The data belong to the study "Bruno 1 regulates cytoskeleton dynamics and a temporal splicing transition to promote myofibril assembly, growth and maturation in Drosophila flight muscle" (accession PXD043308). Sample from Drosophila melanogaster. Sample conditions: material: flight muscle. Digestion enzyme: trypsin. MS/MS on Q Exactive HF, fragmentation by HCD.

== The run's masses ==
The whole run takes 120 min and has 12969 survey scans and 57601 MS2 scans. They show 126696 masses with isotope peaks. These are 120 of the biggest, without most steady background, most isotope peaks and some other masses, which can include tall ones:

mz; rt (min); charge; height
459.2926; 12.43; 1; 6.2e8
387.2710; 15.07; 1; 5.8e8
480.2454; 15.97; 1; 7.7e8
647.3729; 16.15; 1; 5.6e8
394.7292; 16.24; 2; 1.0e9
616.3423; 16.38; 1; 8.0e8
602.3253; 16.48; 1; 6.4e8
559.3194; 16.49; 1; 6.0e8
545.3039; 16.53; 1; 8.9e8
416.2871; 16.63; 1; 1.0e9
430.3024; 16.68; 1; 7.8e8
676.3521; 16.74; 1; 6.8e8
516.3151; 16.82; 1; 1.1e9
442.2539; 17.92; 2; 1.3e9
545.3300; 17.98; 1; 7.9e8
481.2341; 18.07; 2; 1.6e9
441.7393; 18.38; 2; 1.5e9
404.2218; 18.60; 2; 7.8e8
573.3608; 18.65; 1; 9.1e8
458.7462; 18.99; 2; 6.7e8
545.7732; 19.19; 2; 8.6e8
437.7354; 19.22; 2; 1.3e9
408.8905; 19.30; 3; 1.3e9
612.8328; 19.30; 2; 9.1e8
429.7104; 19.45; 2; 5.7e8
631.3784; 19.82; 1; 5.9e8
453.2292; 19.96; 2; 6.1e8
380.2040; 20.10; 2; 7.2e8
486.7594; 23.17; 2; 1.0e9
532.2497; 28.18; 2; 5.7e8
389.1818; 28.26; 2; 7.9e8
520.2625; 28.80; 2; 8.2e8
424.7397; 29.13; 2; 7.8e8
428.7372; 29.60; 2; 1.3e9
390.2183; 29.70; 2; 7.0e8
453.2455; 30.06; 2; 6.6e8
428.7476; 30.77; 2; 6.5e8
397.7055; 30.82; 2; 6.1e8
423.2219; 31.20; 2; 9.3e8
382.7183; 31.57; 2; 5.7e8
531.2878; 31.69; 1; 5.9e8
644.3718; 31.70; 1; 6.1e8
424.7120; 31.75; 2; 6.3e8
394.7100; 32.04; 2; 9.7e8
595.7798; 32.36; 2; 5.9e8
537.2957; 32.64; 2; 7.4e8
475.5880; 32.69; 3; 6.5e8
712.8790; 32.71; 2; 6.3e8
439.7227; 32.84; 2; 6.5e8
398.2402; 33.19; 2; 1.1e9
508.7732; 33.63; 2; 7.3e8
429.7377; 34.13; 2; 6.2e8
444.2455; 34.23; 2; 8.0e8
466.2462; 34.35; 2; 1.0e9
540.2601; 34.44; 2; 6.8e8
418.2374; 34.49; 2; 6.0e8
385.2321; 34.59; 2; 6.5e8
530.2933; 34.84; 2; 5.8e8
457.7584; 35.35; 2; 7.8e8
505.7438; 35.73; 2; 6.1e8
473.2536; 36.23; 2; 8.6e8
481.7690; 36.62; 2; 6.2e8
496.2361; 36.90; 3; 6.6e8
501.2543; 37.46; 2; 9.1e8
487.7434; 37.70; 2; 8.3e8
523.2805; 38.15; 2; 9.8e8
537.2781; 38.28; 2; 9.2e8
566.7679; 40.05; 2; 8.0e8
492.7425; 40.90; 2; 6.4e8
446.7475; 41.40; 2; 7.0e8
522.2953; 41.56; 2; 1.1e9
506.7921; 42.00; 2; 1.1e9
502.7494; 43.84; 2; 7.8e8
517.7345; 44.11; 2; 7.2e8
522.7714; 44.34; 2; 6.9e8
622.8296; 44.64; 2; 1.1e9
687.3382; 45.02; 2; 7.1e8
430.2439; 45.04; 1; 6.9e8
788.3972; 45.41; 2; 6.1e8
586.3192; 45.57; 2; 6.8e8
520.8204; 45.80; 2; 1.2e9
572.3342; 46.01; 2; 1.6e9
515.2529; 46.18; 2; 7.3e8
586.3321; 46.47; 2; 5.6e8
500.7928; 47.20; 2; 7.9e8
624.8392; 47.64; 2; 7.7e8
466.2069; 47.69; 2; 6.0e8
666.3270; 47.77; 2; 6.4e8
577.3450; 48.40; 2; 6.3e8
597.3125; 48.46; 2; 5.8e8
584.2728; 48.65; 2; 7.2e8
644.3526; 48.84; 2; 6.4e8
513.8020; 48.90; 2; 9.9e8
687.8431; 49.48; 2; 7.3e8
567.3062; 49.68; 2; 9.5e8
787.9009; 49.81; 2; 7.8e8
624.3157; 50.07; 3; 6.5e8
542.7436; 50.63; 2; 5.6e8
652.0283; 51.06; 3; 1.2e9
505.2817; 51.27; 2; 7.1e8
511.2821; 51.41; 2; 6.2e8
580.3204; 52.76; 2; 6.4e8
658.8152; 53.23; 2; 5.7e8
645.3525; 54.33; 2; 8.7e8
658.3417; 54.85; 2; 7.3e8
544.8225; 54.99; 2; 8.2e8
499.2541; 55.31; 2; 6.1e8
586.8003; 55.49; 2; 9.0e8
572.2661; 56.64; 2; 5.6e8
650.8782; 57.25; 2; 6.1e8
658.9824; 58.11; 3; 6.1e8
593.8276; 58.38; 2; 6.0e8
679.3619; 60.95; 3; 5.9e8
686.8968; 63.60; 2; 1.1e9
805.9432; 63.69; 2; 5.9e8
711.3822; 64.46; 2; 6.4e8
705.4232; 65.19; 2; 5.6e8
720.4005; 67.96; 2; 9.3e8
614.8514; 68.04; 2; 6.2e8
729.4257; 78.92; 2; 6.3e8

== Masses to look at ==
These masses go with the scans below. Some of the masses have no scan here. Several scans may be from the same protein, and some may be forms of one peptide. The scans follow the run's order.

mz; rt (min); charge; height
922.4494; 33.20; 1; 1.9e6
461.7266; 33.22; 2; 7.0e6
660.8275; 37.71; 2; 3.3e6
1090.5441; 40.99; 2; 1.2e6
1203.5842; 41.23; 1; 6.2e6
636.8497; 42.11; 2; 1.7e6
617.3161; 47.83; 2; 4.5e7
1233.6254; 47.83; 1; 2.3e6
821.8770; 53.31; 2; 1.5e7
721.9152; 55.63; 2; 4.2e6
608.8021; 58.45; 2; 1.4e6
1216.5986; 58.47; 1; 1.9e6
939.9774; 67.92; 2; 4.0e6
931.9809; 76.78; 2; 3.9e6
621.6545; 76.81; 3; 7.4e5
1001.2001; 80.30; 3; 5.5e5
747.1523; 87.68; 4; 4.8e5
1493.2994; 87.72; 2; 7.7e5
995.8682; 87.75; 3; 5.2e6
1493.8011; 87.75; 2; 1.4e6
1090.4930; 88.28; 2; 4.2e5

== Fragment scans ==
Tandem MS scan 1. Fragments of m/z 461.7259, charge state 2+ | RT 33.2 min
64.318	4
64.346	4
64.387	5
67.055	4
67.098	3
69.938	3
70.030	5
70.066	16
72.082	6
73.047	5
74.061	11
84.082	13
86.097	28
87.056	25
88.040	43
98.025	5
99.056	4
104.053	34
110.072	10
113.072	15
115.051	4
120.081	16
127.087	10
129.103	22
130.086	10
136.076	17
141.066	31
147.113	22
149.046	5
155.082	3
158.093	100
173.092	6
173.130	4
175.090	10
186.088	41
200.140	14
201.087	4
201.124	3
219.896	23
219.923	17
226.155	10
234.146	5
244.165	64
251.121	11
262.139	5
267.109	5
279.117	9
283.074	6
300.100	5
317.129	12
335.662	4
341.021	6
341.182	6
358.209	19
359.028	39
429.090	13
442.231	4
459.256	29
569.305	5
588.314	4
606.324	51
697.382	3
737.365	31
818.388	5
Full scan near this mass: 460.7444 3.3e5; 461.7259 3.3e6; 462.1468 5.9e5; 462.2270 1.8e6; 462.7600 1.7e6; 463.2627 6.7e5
Peak annotations: 158.093: a2; 244.165: y2; 606.324: y5; 186.088: b2; 104.053: immonium M; 737.365: y6; 459.256: y4; 87.056: a1; 147.113: y1; 129.103: y1-18; 358.209: y3; 120.081: immonium F; 70.066: immonium P; 84.082: immonium K-17; 317.129: b3; 251.121: internal-MF-28; 74.061: immonium T; 226.155: y2-18; 130.086: y1-17; 279.117: internal-MF; 341.182: y3-17; 300.100: b3-17; 442.231: y4-17; 588.314: y5-18
Possible peptides:
#1 NAMFTNPK (near certain, 99%)

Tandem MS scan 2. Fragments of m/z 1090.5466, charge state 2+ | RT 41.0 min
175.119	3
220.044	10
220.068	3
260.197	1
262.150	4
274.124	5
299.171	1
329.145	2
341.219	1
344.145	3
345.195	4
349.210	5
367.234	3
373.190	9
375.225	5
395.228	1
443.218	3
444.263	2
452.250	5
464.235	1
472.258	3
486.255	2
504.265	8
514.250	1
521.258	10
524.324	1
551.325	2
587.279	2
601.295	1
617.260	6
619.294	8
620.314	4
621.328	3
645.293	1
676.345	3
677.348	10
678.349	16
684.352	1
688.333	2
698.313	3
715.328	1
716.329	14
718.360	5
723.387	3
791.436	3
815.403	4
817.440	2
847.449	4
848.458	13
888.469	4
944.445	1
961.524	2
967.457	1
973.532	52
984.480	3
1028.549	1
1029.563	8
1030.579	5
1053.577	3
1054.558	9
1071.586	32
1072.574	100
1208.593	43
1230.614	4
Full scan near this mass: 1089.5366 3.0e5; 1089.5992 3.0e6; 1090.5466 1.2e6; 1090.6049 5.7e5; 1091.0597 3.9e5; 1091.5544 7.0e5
Peak annotations: none made
Possible peptides: no reliable match

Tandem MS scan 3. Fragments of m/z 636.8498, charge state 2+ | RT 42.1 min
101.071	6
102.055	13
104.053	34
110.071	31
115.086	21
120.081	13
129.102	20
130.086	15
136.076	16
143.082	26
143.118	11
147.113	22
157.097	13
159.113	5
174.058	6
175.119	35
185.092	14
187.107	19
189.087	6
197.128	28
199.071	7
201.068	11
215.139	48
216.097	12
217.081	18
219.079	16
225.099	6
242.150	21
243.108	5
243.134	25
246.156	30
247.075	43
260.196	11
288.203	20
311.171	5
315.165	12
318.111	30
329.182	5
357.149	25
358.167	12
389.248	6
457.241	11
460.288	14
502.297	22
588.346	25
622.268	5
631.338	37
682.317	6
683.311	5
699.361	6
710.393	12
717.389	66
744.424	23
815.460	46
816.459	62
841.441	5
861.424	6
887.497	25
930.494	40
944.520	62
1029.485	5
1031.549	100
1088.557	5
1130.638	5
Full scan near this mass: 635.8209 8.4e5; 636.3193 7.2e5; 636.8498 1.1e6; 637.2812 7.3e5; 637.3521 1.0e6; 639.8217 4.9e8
Peak annotations: 1031.549: y10; 717.389: y6; 944.520: y9; 816.459: y7; 175.119: y1; 143.082: b2; 887.497: y8; 588.346: y5; 242.150: b3; 115.086: a2; 288.203: y2; 460.288: y4; 102.055: immonium E; 315.165: internal-AVSG; 216.097: internal-SGA; 457.241: b6; 389.248: y3; 101.071: immonium Q; 311.171: b4-18; 329.182: b4
Possible peptides:
#1 AAVSGAVEQATLR (near certain, 99%)

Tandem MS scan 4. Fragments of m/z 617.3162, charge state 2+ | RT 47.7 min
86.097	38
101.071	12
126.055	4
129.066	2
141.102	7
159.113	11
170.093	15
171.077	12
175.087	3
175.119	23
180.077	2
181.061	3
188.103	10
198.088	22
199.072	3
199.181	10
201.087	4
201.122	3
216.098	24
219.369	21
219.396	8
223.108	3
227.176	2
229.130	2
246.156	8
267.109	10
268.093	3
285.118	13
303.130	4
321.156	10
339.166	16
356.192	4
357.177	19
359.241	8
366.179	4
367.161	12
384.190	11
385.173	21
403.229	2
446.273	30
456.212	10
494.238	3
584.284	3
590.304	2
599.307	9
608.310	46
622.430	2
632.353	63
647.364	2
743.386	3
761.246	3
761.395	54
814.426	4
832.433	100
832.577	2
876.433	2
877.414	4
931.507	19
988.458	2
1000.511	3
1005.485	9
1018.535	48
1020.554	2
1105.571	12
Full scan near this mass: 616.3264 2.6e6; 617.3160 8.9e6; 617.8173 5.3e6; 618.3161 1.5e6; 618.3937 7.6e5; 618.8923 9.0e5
Peak annotations: 832.433: y7; 632.353: y5; 761.395: y6; 1018.535: y9; 608.310: precursor-18^2; 86.097: immonium L/I; 446.273: y4; 216.098: b2; 175.119: y1; 198.088: b2-18; 385.173: b4-17; 931.507: y8; 285.118: b3-18; 101.071: a1; 1105.571: y10; 384.190: b4-18; 188.103: a2; 456.212: b5-17; 246.156: y2; 359.241: y3; 814.426: y7-18; 303.130: b3; 201.087: internal-AE; 743.386: y6-18; 199.072: b2-17; 201.122: internal-SL; 229.130: y2-17
Possible peptides:
#1 QSSVAEWSLAR (near certain, 99%)

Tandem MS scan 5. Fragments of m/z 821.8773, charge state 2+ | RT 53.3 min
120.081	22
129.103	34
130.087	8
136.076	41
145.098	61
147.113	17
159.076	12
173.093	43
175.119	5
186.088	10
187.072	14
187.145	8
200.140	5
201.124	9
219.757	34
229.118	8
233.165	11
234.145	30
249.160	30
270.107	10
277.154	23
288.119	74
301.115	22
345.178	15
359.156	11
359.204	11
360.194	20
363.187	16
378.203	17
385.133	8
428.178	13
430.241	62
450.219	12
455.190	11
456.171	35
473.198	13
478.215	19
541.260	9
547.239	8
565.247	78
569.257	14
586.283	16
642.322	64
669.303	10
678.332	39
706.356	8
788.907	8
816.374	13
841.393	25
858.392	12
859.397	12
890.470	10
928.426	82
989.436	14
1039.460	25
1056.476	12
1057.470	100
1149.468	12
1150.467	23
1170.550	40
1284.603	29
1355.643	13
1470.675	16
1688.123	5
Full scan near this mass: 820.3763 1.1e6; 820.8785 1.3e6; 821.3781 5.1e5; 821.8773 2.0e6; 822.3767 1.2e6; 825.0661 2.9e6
Peak annotations: 1057.470: y9; 928.426: y8; 565.247: y5; 288.119: b3; 145.098: a2; 173.093: b2; 136.076: immonium Y; 1170.550: y10; 678.332: y6; 456.171: b5-17; 129.103: y1-18; 234.145: y2; 1284.603: y11; 841.393: y7; 1039.460: y9-18; 301.115: internal-DAN; 478.215: y4; 147.113: y1; 363.187: y3; 586.283: b6; 345.178: y3-18; 187.072: internal-AD; 569.257: b6-17; 473.198: b5; 1355.643: y12; 159.076: internal-AD-28; 359.156: b4; 455.190: b5-18; 186.088: internal-AN; 270.107: b3-18; 201.124: internal-IS; 130.087: y1-17; 547.239: y5-18
Possible peptides:
#1 TADANLESYISDESK (near certain, 99%)
Likely interfering peptide: LYTLC[Carbamidomethyl]MTDPDAPSR, charge 2, m/z 820.38; its peaks: 175.119: y1; 277.154: b2; 359.204: y3; 378.203: b3; 430.241: y4; 642.322: y6; 858.392: y8; 989.436: y9; 1149.468: y10

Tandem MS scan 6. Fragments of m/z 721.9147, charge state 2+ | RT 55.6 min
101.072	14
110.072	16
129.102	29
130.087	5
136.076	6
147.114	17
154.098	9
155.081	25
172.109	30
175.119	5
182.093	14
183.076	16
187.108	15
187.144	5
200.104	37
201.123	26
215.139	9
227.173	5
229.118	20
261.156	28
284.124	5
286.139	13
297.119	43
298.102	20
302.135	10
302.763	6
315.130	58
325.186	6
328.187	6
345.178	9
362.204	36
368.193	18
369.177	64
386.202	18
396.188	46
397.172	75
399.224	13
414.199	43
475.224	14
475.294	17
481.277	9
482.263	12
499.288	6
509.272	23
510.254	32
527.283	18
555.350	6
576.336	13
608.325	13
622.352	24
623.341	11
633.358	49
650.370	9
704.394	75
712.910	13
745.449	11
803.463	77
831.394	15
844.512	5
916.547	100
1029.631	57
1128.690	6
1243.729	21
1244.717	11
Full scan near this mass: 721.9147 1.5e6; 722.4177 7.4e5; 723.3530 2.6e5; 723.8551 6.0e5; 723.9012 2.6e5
Peak annotations: 916.547: y9; 803.463: y8; 397.172: b4-17; 704.394: y7; 315.130: b3; 1029.631: y10; 633.358: y6; 396.188: b4-18; 297.119: b3-18; 414.199: b4; 200.104: b2; 362.204: y3; 510.254: b5-17; 172.109: a2; 129.102: y1-18; 261.156: y2; 622.352: b6-18; 509.272: b5-18; 1243.729: y12; 298.102: b3-17; 527.283: b5; 386.202: a4; 147.114: y1; 183.076: b2-17; 182.093: b2-18; 101.072: a1; 712.910: precursor-18^2; 576.336: y5; 399.224: internal-ADVI; 286.139: internal-ADV; 623.341: b6-17; 215.139: internal-TL; 345.178: y3-17; 499.288: a5; 328.187: internal-DVI; 187.144: internal-TL-28; 130.087: y1-17
Possible peptides:
#1 QADVIIVAGTLTNK (likely, 70%)
#2 QADVLIVAGTLTNK (long shot, 25%)
The sequence fits with Ile and with Leu.

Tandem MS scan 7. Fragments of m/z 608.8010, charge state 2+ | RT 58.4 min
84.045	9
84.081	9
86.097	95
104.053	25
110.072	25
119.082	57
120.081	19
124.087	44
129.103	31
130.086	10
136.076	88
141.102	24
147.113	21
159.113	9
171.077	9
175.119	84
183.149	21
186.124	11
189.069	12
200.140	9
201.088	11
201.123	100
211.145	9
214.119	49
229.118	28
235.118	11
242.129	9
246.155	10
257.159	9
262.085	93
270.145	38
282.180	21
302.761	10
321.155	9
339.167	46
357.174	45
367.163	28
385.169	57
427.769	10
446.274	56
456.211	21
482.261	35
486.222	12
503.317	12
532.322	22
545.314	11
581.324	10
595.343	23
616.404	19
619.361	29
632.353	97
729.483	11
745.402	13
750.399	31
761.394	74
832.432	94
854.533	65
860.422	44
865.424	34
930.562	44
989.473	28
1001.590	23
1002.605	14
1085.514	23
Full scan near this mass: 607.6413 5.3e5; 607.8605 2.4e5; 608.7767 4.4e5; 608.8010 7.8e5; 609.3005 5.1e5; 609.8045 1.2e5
Compared with scan 4, the neutral mass is about 17.03 Da lighter. The peaks in common include that scan's y1, y2, y4, y5, y6 and y7.
Peak annotations: 632.353: y5; 86.097: immonium L/I; 832.432: y7; 175.119: y1; 761.394: y6; 385.169: b4; 446.274: y4; 357.174: a4; 367.163: b4-18; 456.211: b5; 246.155: y2; 171.077: a2; 84.045: a1
Possible peptides:
#1 [Gln->pyro-Glu]-QSSVAEWSLAR (near certain, 99%)

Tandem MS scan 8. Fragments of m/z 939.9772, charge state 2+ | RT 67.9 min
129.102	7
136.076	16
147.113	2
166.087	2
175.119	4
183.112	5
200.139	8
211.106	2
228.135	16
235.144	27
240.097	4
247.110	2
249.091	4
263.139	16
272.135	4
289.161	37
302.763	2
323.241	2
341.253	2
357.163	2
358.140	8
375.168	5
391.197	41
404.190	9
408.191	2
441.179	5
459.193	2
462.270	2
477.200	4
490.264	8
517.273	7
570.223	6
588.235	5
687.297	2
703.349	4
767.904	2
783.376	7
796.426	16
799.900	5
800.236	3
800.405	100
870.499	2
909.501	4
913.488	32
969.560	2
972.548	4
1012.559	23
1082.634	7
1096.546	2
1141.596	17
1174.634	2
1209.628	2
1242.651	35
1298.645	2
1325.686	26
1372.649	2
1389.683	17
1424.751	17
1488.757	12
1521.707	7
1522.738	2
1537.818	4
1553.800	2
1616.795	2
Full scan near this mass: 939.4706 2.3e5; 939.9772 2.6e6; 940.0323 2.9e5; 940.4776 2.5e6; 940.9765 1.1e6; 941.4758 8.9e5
Peak annotations: 800.405: y6; 391.197: b3; 289.161: y2; 1242.651: y10; 913.488: y7; 235.144: a2; 1325.686: y11-64; 1012.559: y8; 1424.751: y12-64; 1141.596: y9; 1389.683: y11; 263.139: b2; 136.076: immonium Y; 228.135: internal-VQ; 1488.757: y12; 404.190: y3; 490.264: b4; 200.139: internal-VQ-28; 783.376: y6-17; 517.273: y4; 799.900: y13-18^2; 375.168: internal-QVM[Oxidation]; 703.349: y5; 175.119: y1; 477.200: internal-VM[Oxidation]TE; 249.091: internal-M[Oxidation]T; 272.135: y2-17; 462.270: a4; 1616.795: y13; 1372.649: y11-17; 247.110: internal-VM[Oxidation]
Possible peptides:
#1 YVQVM[Oxidation]TEVLPWLDNR (near certain, 99%)

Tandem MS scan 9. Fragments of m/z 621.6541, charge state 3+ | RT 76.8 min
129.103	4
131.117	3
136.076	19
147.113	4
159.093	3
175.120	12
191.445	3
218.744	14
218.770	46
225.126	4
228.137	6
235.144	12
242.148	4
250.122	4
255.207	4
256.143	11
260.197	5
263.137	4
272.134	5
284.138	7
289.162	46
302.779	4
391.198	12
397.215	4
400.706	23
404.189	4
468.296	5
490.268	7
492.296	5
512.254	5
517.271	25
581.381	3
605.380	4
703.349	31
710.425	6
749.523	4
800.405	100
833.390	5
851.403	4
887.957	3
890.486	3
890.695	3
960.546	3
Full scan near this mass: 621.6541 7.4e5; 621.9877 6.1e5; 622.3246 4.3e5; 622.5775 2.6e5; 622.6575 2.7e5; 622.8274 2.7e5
Compared with scan 8, the neutral mass is about 16.00 Da lighter. Shared peaks include that scan's b3, b4, y1, y2, y3, y4, y5 and y6.
Peak annotations: 800.405: y6; 289.162: y2; 703.349: y5; 517.271: y4; 400.706: y6^2; 136.076: immonium Y; 175.120: y1; 235.144: a2; 391.198: b3; 256.143: internal-PW-28; 490.268: b4; 284.138: internal-PW; 272.134: y2-17; 512.254: internal-PWLD; 833.390: b7-18; 404.189: y3; 263.137: b2; 851.403: b7; 159.093: immonium W
Possible peptides:
#1 YVQVMTEVLPWLDNR (near certain, 99%)

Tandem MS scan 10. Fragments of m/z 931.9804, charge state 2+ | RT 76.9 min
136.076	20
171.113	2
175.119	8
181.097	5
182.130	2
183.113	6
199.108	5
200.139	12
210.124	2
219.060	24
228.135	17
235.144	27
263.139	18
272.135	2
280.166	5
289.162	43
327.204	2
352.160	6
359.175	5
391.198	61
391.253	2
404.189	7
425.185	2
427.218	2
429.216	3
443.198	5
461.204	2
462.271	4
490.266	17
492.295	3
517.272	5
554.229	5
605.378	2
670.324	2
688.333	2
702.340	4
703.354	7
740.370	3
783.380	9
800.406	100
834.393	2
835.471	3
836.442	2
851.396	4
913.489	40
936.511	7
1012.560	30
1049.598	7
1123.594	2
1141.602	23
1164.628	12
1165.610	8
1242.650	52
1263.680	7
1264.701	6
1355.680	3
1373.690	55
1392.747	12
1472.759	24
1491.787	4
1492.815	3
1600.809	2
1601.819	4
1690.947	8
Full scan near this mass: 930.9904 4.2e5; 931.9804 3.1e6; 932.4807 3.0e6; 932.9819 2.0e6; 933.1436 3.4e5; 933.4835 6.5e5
Same neutral mass as scan 9, at another charge and at about the same time. Recurring here: that scan's b4, b7, y1, y2, y3, y4, y5 and y6.
Peak annotations: 800.406: y6; 391.198: b3; 1373.690: y11; 1242.650: y10; 289.162: y2; 913.489: y7; 1012.560: y8; 235.144: a2; 1472.759: y12; 1141.602: y9; 136.076: immonium Y; 263.139: b2; 228.135: internal-VQ; 490.266: b4; 200.139: internal-VQ-28; 783.380: y6-17; 175.119: y1; 703.354: y5; 404.189: y3; 517.272: y4; 359.175: internal-QVM; 851.396: b7; 1601.819: y13 iso1; 462.271: a4; 1355.680: y11-18; 272.135: y2-17; 327.204: internal-VQV; 461.204: internal-VMTE; 1600.809: y13; 1123.594: y9-18
Possible peptides:
#1 YVQVMTEVLPWLDNR (near certain, 99%)
Likely interfering peptide: GNPTVEVDLTTELGLFR, charge 2, m/z 930.99; its peaks: 492.295: y4; 605.378: y5; 835.471: y7; 936.511: y8; 1049.598: y9; 1164.628: y10; 1392.747: y12

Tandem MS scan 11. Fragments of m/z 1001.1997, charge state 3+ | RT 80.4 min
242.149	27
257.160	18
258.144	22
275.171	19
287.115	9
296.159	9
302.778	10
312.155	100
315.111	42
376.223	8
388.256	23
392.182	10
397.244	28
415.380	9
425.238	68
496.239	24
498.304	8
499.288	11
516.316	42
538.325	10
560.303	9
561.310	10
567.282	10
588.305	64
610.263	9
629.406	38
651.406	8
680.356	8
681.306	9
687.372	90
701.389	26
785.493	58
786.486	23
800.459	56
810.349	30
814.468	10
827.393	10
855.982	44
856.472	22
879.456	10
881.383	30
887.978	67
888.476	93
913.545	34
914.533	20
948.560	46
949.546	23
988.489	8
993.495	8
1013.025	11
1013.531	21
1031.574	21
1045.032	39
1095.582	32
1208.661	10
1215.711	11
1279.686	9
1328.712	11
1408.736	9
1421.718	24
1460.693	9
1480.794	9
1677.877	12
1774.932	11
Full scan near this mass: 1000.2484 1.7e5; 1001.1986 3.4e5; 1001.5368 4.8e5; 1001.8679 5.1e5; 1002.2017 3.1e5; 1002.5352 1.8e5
Peak annotations: 312.155: internal-PVD; 888.476: y16^2 iso1; 687.372: internal-PVDIYV; 425.238: internal-IPVD; 887.978: y16^2; 588.305: internal-PVDIY; 785.493: y7; 948.560: y8; 516.316: y4; 315.111: internal-PGC[Carbamidomethyl]; 1045.032: y19^2; 629.406: y5; 913.545: b8; 1095.582: y9; 496.239: internal-PPTAE; 388.256: y3; 258.144: y2-17; 1013.531: y19-64^2 iso1; 275.171: y2; 257.160: y2-18; 1677.877: y15; 1013.025: y19-64^2; 1215.711: y11-64; 1774.932: y16; 499.288: y4-17; 1208.661: y10; 538.325: b5; 814.468: b7; 879.456: y16-17^2; 392.182: internal-DIY; 1408.736: y12; 1279.686: y11; 296.159: internal-PPT; 610.263: internal-PGC[Carbamidomethyl]PPT; 498.304: y4-18; 651.406: b6; 376.223: internal-IYV
Possible peptides:
#1 IIPVDIYVPGC[Carbamidomethyl]PPTAEALM[Oxidation]YGVLQLQK (near certain, 99%)

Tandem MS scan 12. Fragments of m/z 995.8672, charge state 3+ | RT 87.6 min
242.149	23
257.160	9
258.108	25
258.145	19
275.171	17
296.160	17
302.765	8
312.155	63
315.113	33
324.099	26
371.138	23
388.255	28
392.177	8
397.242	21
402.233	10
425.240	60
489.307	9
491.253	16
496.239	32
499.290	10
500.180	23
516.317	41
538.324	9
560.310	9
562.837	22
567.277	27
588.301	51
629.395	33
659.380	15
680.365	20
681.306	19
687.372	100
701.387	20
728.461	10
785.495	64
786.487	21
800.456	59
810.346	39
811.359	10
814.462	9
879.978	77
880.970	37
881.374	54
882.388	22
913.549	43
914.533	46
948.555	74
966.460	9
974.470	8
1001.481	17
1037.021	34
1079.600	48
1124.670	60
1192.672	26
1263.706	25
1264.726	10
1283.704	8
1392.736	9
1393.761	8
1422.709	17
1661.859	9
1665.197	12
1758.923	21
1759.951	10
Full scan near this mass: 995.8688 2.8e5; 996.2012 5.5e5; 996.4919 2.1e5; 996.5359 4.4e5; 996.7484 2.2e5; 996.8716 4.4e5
Against scan 11, this peptide measures about 16.00 Da lighter. Recurring here: scan 11's b7, b8, y2, y3, y4, y5, y7 and y8. Moved by the same mass: that scan's y9 to 1079.600, y10 to 1192.672, y11 to 1263.706, y12 to 1392.736, y16 to 1758.923.
Peak annotations: 687.372: internal-PVDIYV; 879.978: y16^2; 948.555: y8; 785.495: y7; 312.155: internal-PVD; 425.240: internal-IPVD; 588.301: internal-PVDIY; 1079.600: y9; 913.549: b8; 516.317: y4; 1037.021: y19^2; 629.395: y5; 315.113: internal-PGC[Carbamidomethyl]; 496.239: internal-PPTAE; 388.255: y3; 567.277: internal-PPTAEA; 1192.672: y10; 1263.706: y11; 1758.923: y16; 258.145: y2-17; 275.171: y2; 296.160: internal-PPT; 491.253: internal-VDIY; 499.290: y4-17; 728.461: y6; 257.160: y2-18; 814.462: b7; 1392.736: y12; 538.324: b5
Possible peptides:
#1 IIPVDIYVPGC[Carbamidomethyl]PPTAEALMYGVLQLQK (near certain, 98%)

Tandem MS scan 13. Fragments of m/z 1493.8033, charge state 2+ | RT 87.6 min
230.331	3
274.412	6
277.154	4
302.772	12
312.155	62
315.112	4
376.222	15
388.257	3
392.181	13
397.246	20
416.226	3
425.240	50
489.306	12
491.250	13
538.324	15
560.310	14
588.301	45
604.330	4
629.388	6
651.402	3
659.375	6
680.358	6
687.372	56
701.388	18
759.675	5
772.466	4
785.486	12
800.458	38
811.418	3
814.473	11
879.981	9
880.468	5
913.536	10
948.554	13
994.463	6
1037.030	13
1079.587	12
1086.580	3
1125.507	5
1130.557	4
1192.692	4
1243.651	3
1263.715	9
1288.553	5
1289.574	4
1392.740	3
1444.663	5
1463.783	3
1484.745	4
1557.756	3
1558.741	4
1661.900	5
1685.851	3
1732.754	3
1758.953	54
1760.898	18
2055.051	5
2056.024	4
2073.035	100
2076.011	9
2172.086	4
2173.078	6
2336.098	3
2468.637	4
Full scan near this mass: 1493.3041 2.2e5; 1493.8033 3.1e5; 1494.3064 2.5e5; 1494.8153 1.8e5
Peak annotations: 2073.035: y19; 312.155: internal-PVD; 687.372: internal-PVDIYV; 1758.953: y16; 425.240: internal-IPVD; 588.301: internal-PVDIY; 376.222: internal-IYV; 538.324: b5; 392.181: internal-DIY; 1037.030: y19^2; 948.554: y8; 491.250: internal-VDIY; 785.486: y7; 1079.587: y9; 814.473: b7; 913.536: b8; 1263.715: y11; 879.981: y16^2; 629.388: y5; 2173.078: y20 iso1; 2055.051: y19-18; 1661.900: y15; 315.112: internal-PGC[Carbamidomethyl]; 1192.692: y10; 2172.086: y20; 2056.024: y19-17; 388.257: y3; 651.402: b6; 1392.740: y12; 1463.783: y13; 1086.580: y20^2
Possible peptides:
#1 IIPVDIYVPGC[Carbamidomethyl]PPTAEALMYGVLQLQK with an M+1 precursor (near certain, 99%)

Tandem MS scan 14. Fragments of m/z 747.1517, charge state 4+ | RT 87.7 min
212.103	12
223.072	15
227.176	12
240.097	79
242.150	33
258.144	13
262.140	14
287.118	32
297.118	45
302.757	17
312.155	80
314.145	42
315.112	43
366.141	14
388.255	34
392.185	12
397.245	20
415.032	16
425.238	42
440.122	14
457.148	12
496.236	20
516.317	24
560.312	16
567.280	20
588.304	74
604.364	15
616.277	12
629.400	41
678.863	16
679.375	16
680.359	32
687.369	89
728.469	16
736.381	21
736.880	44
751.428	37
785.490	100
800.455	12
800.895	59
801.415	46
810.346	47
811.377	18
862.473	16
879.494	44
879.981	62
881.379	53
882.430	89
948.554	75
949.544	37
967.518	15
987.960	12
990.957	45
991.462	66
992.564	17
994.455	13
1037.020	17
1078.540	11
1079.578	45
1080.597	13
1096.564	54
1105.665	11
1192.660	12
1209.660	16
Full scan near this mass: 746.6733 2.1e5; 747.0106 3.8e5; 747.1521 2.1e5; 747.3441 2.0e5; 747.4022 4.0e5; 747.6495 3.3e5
The same neutral mass as scan 12, at another charge and at about the same time. The peaks in common include that scan's y5, y6, y7, y8, y9, y10, y16^2 and y19^2.
Peak annotations: 785.490: y7; 687.369: internal-PVDIYV; 312.155: internal-PVD; 948.554: y8; 588.304: internal-PVDIY; 879.981: y16^2; 1079.578: y9; 315.112: internal-PGC[Carbamidomethyl]; 425.238: internal-IPVD; 629.400: y5; 388.255: y3; 516.317: y4; 567.280: internal-PPTAEA; 1037.020: y19^2; 728.469: y6; 258.144: y2-17; 227.176: b2; 1192.660: y10; 392.185: internal-DIY
Possible peptides:
#1 IIPVDIYVPGC[Carbamidomethyl]PPTAEALMYGVLQLQK (very likely, 90%)

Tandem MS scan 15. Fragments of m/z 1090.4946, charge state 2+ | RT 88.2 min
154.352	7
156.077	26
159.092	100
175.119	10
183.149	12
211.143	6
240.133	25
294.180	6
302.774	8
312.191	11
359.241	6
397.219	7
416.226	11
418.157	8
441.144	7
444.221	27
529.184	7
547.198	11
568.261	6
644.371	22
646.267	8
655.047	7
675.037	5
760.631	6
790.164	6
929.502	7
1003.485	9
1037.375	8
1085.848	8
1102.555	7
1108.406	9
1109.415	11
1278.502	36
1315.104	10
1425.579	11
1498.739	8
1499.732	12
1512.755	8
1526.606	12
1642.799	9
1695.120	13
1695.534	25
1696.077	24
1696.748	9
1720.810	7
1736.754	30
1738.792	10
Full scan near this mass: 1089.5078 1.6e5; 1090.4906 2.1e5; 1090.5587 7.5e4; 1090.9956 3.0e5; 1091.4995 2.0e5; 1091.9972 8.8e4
Peak annotations: 159.092: immonium W; 1278.502: y11; 1736.754: y15; 444.221: b4; 156.077: y1; 240.133: b3-18; 183.149: internal-PL-28; 1526.606: y13; 312.191: internal-PLT; 1425.579: y12; 416.226: a4; 547.198: y4; 1109.415: y9 iso1; 1108.406: y9; 646.267: y5; 1037.375: y8; 418.157: y3; 397.219: internal-IWP; 529.184: y4-18; 294.180: internal-PLT-18; 211.143: internal-PL
Possible peptides:
#1 GSIWPLTFGLAC[Carbamidomethyl]C[Carbamidomethyl]AVEMMH (likely, 70%)
#2 GSLWPLTFGLAC[Carbamidomethyl]C[Carbamidomethyl]AVEMMH (long shot, 30%)
The sequence fits with Ile and with Leu.

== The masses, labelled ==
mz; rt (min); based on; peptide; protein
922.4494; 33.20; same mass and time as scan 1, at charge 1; NAMFTNPK; IP12379p (Q29QT8)
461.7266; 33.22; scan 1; NAMFTNPK; IP12379p (Q29QT8)
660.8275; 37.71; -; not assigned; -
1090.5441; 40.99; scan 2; not assigned; -
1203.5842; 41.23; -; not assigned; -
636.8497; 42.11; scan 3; AAVSGAVEQATLR; P5cr-2
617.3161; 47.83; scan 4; QSSVAEWSLAR; ND-20
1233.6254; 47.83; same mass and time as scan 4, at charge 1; QSSVAEWSLAR; ND-20
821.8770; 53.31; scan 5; TADANLESYISDESK; IP12379p (Q29QT8)
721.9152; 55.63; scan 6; QADVIIVAGTLTNK (I or L uncertain); ND-20
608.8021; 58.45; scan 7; [Gln->pyro-Glu]-QSSVAEWSLAR; ND-20
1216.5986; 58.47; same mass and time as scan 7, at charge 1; [Gln->pyro-Glu]-QSSVAEWSLAR; ND-20
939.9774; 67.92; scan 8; YVQVM[Oxidation]TEVLPWLDNR; IP12379p (Q29QT8)
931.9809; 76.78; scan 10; YVQVMTEVLPWLDNR; IP12379p (Q29QT8)
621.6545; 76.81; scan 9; YVQVMTEVLPWLDNR; IP12379p (Q29QT8)
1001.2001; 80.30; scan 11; IIPVDIYVPGC[Carbamidomethyl]PPTAEALM[Oxidation]YGVLQLQK; ND-20
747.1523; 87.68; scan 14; IIPVDIYVPGC[Carbamidomethyl]PPTAEALMYGVLQLQK; ND-20
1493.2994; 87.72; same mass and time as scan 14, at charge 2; IIPVDIYVPGC[Carbamidomethyl]PPTAEALMYGVLQLQK; ND-20
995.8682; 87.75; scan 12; IIPVDIYVPGC[Carbamidomethyl]PPTAEALMYGVLQLQK; ND-20
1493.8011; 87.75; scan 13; IIPVDIYVPGC[Carbamidomethyl]PPTAEALMYGVLQLQK with an M+1 precursor; ND-20
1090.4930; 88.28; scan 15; GSIWPLTFGLAC[Carbamidomethyl]C[Carbamidomethyl]AVEMMH (I or L uncertain); ND-20

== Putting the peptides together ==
- Scans 1, 5, 8, 9 and 10: 3 peptides of IP12379p (Q29QT8). These scans cover residues 374-388 and 391-413 of its 419 residues.
- Scans 4, 6, 7, 11, 12, 13, 14 and 15: 4 peptides of Probable NADH dehydrogenase [ubiquinone] iron-sulfur protein 7, mitochondrial (ND-20, Q9VXK7). These scans cover residues 64-74, 85-103, 124-137 and 181-207 of its 221 residues.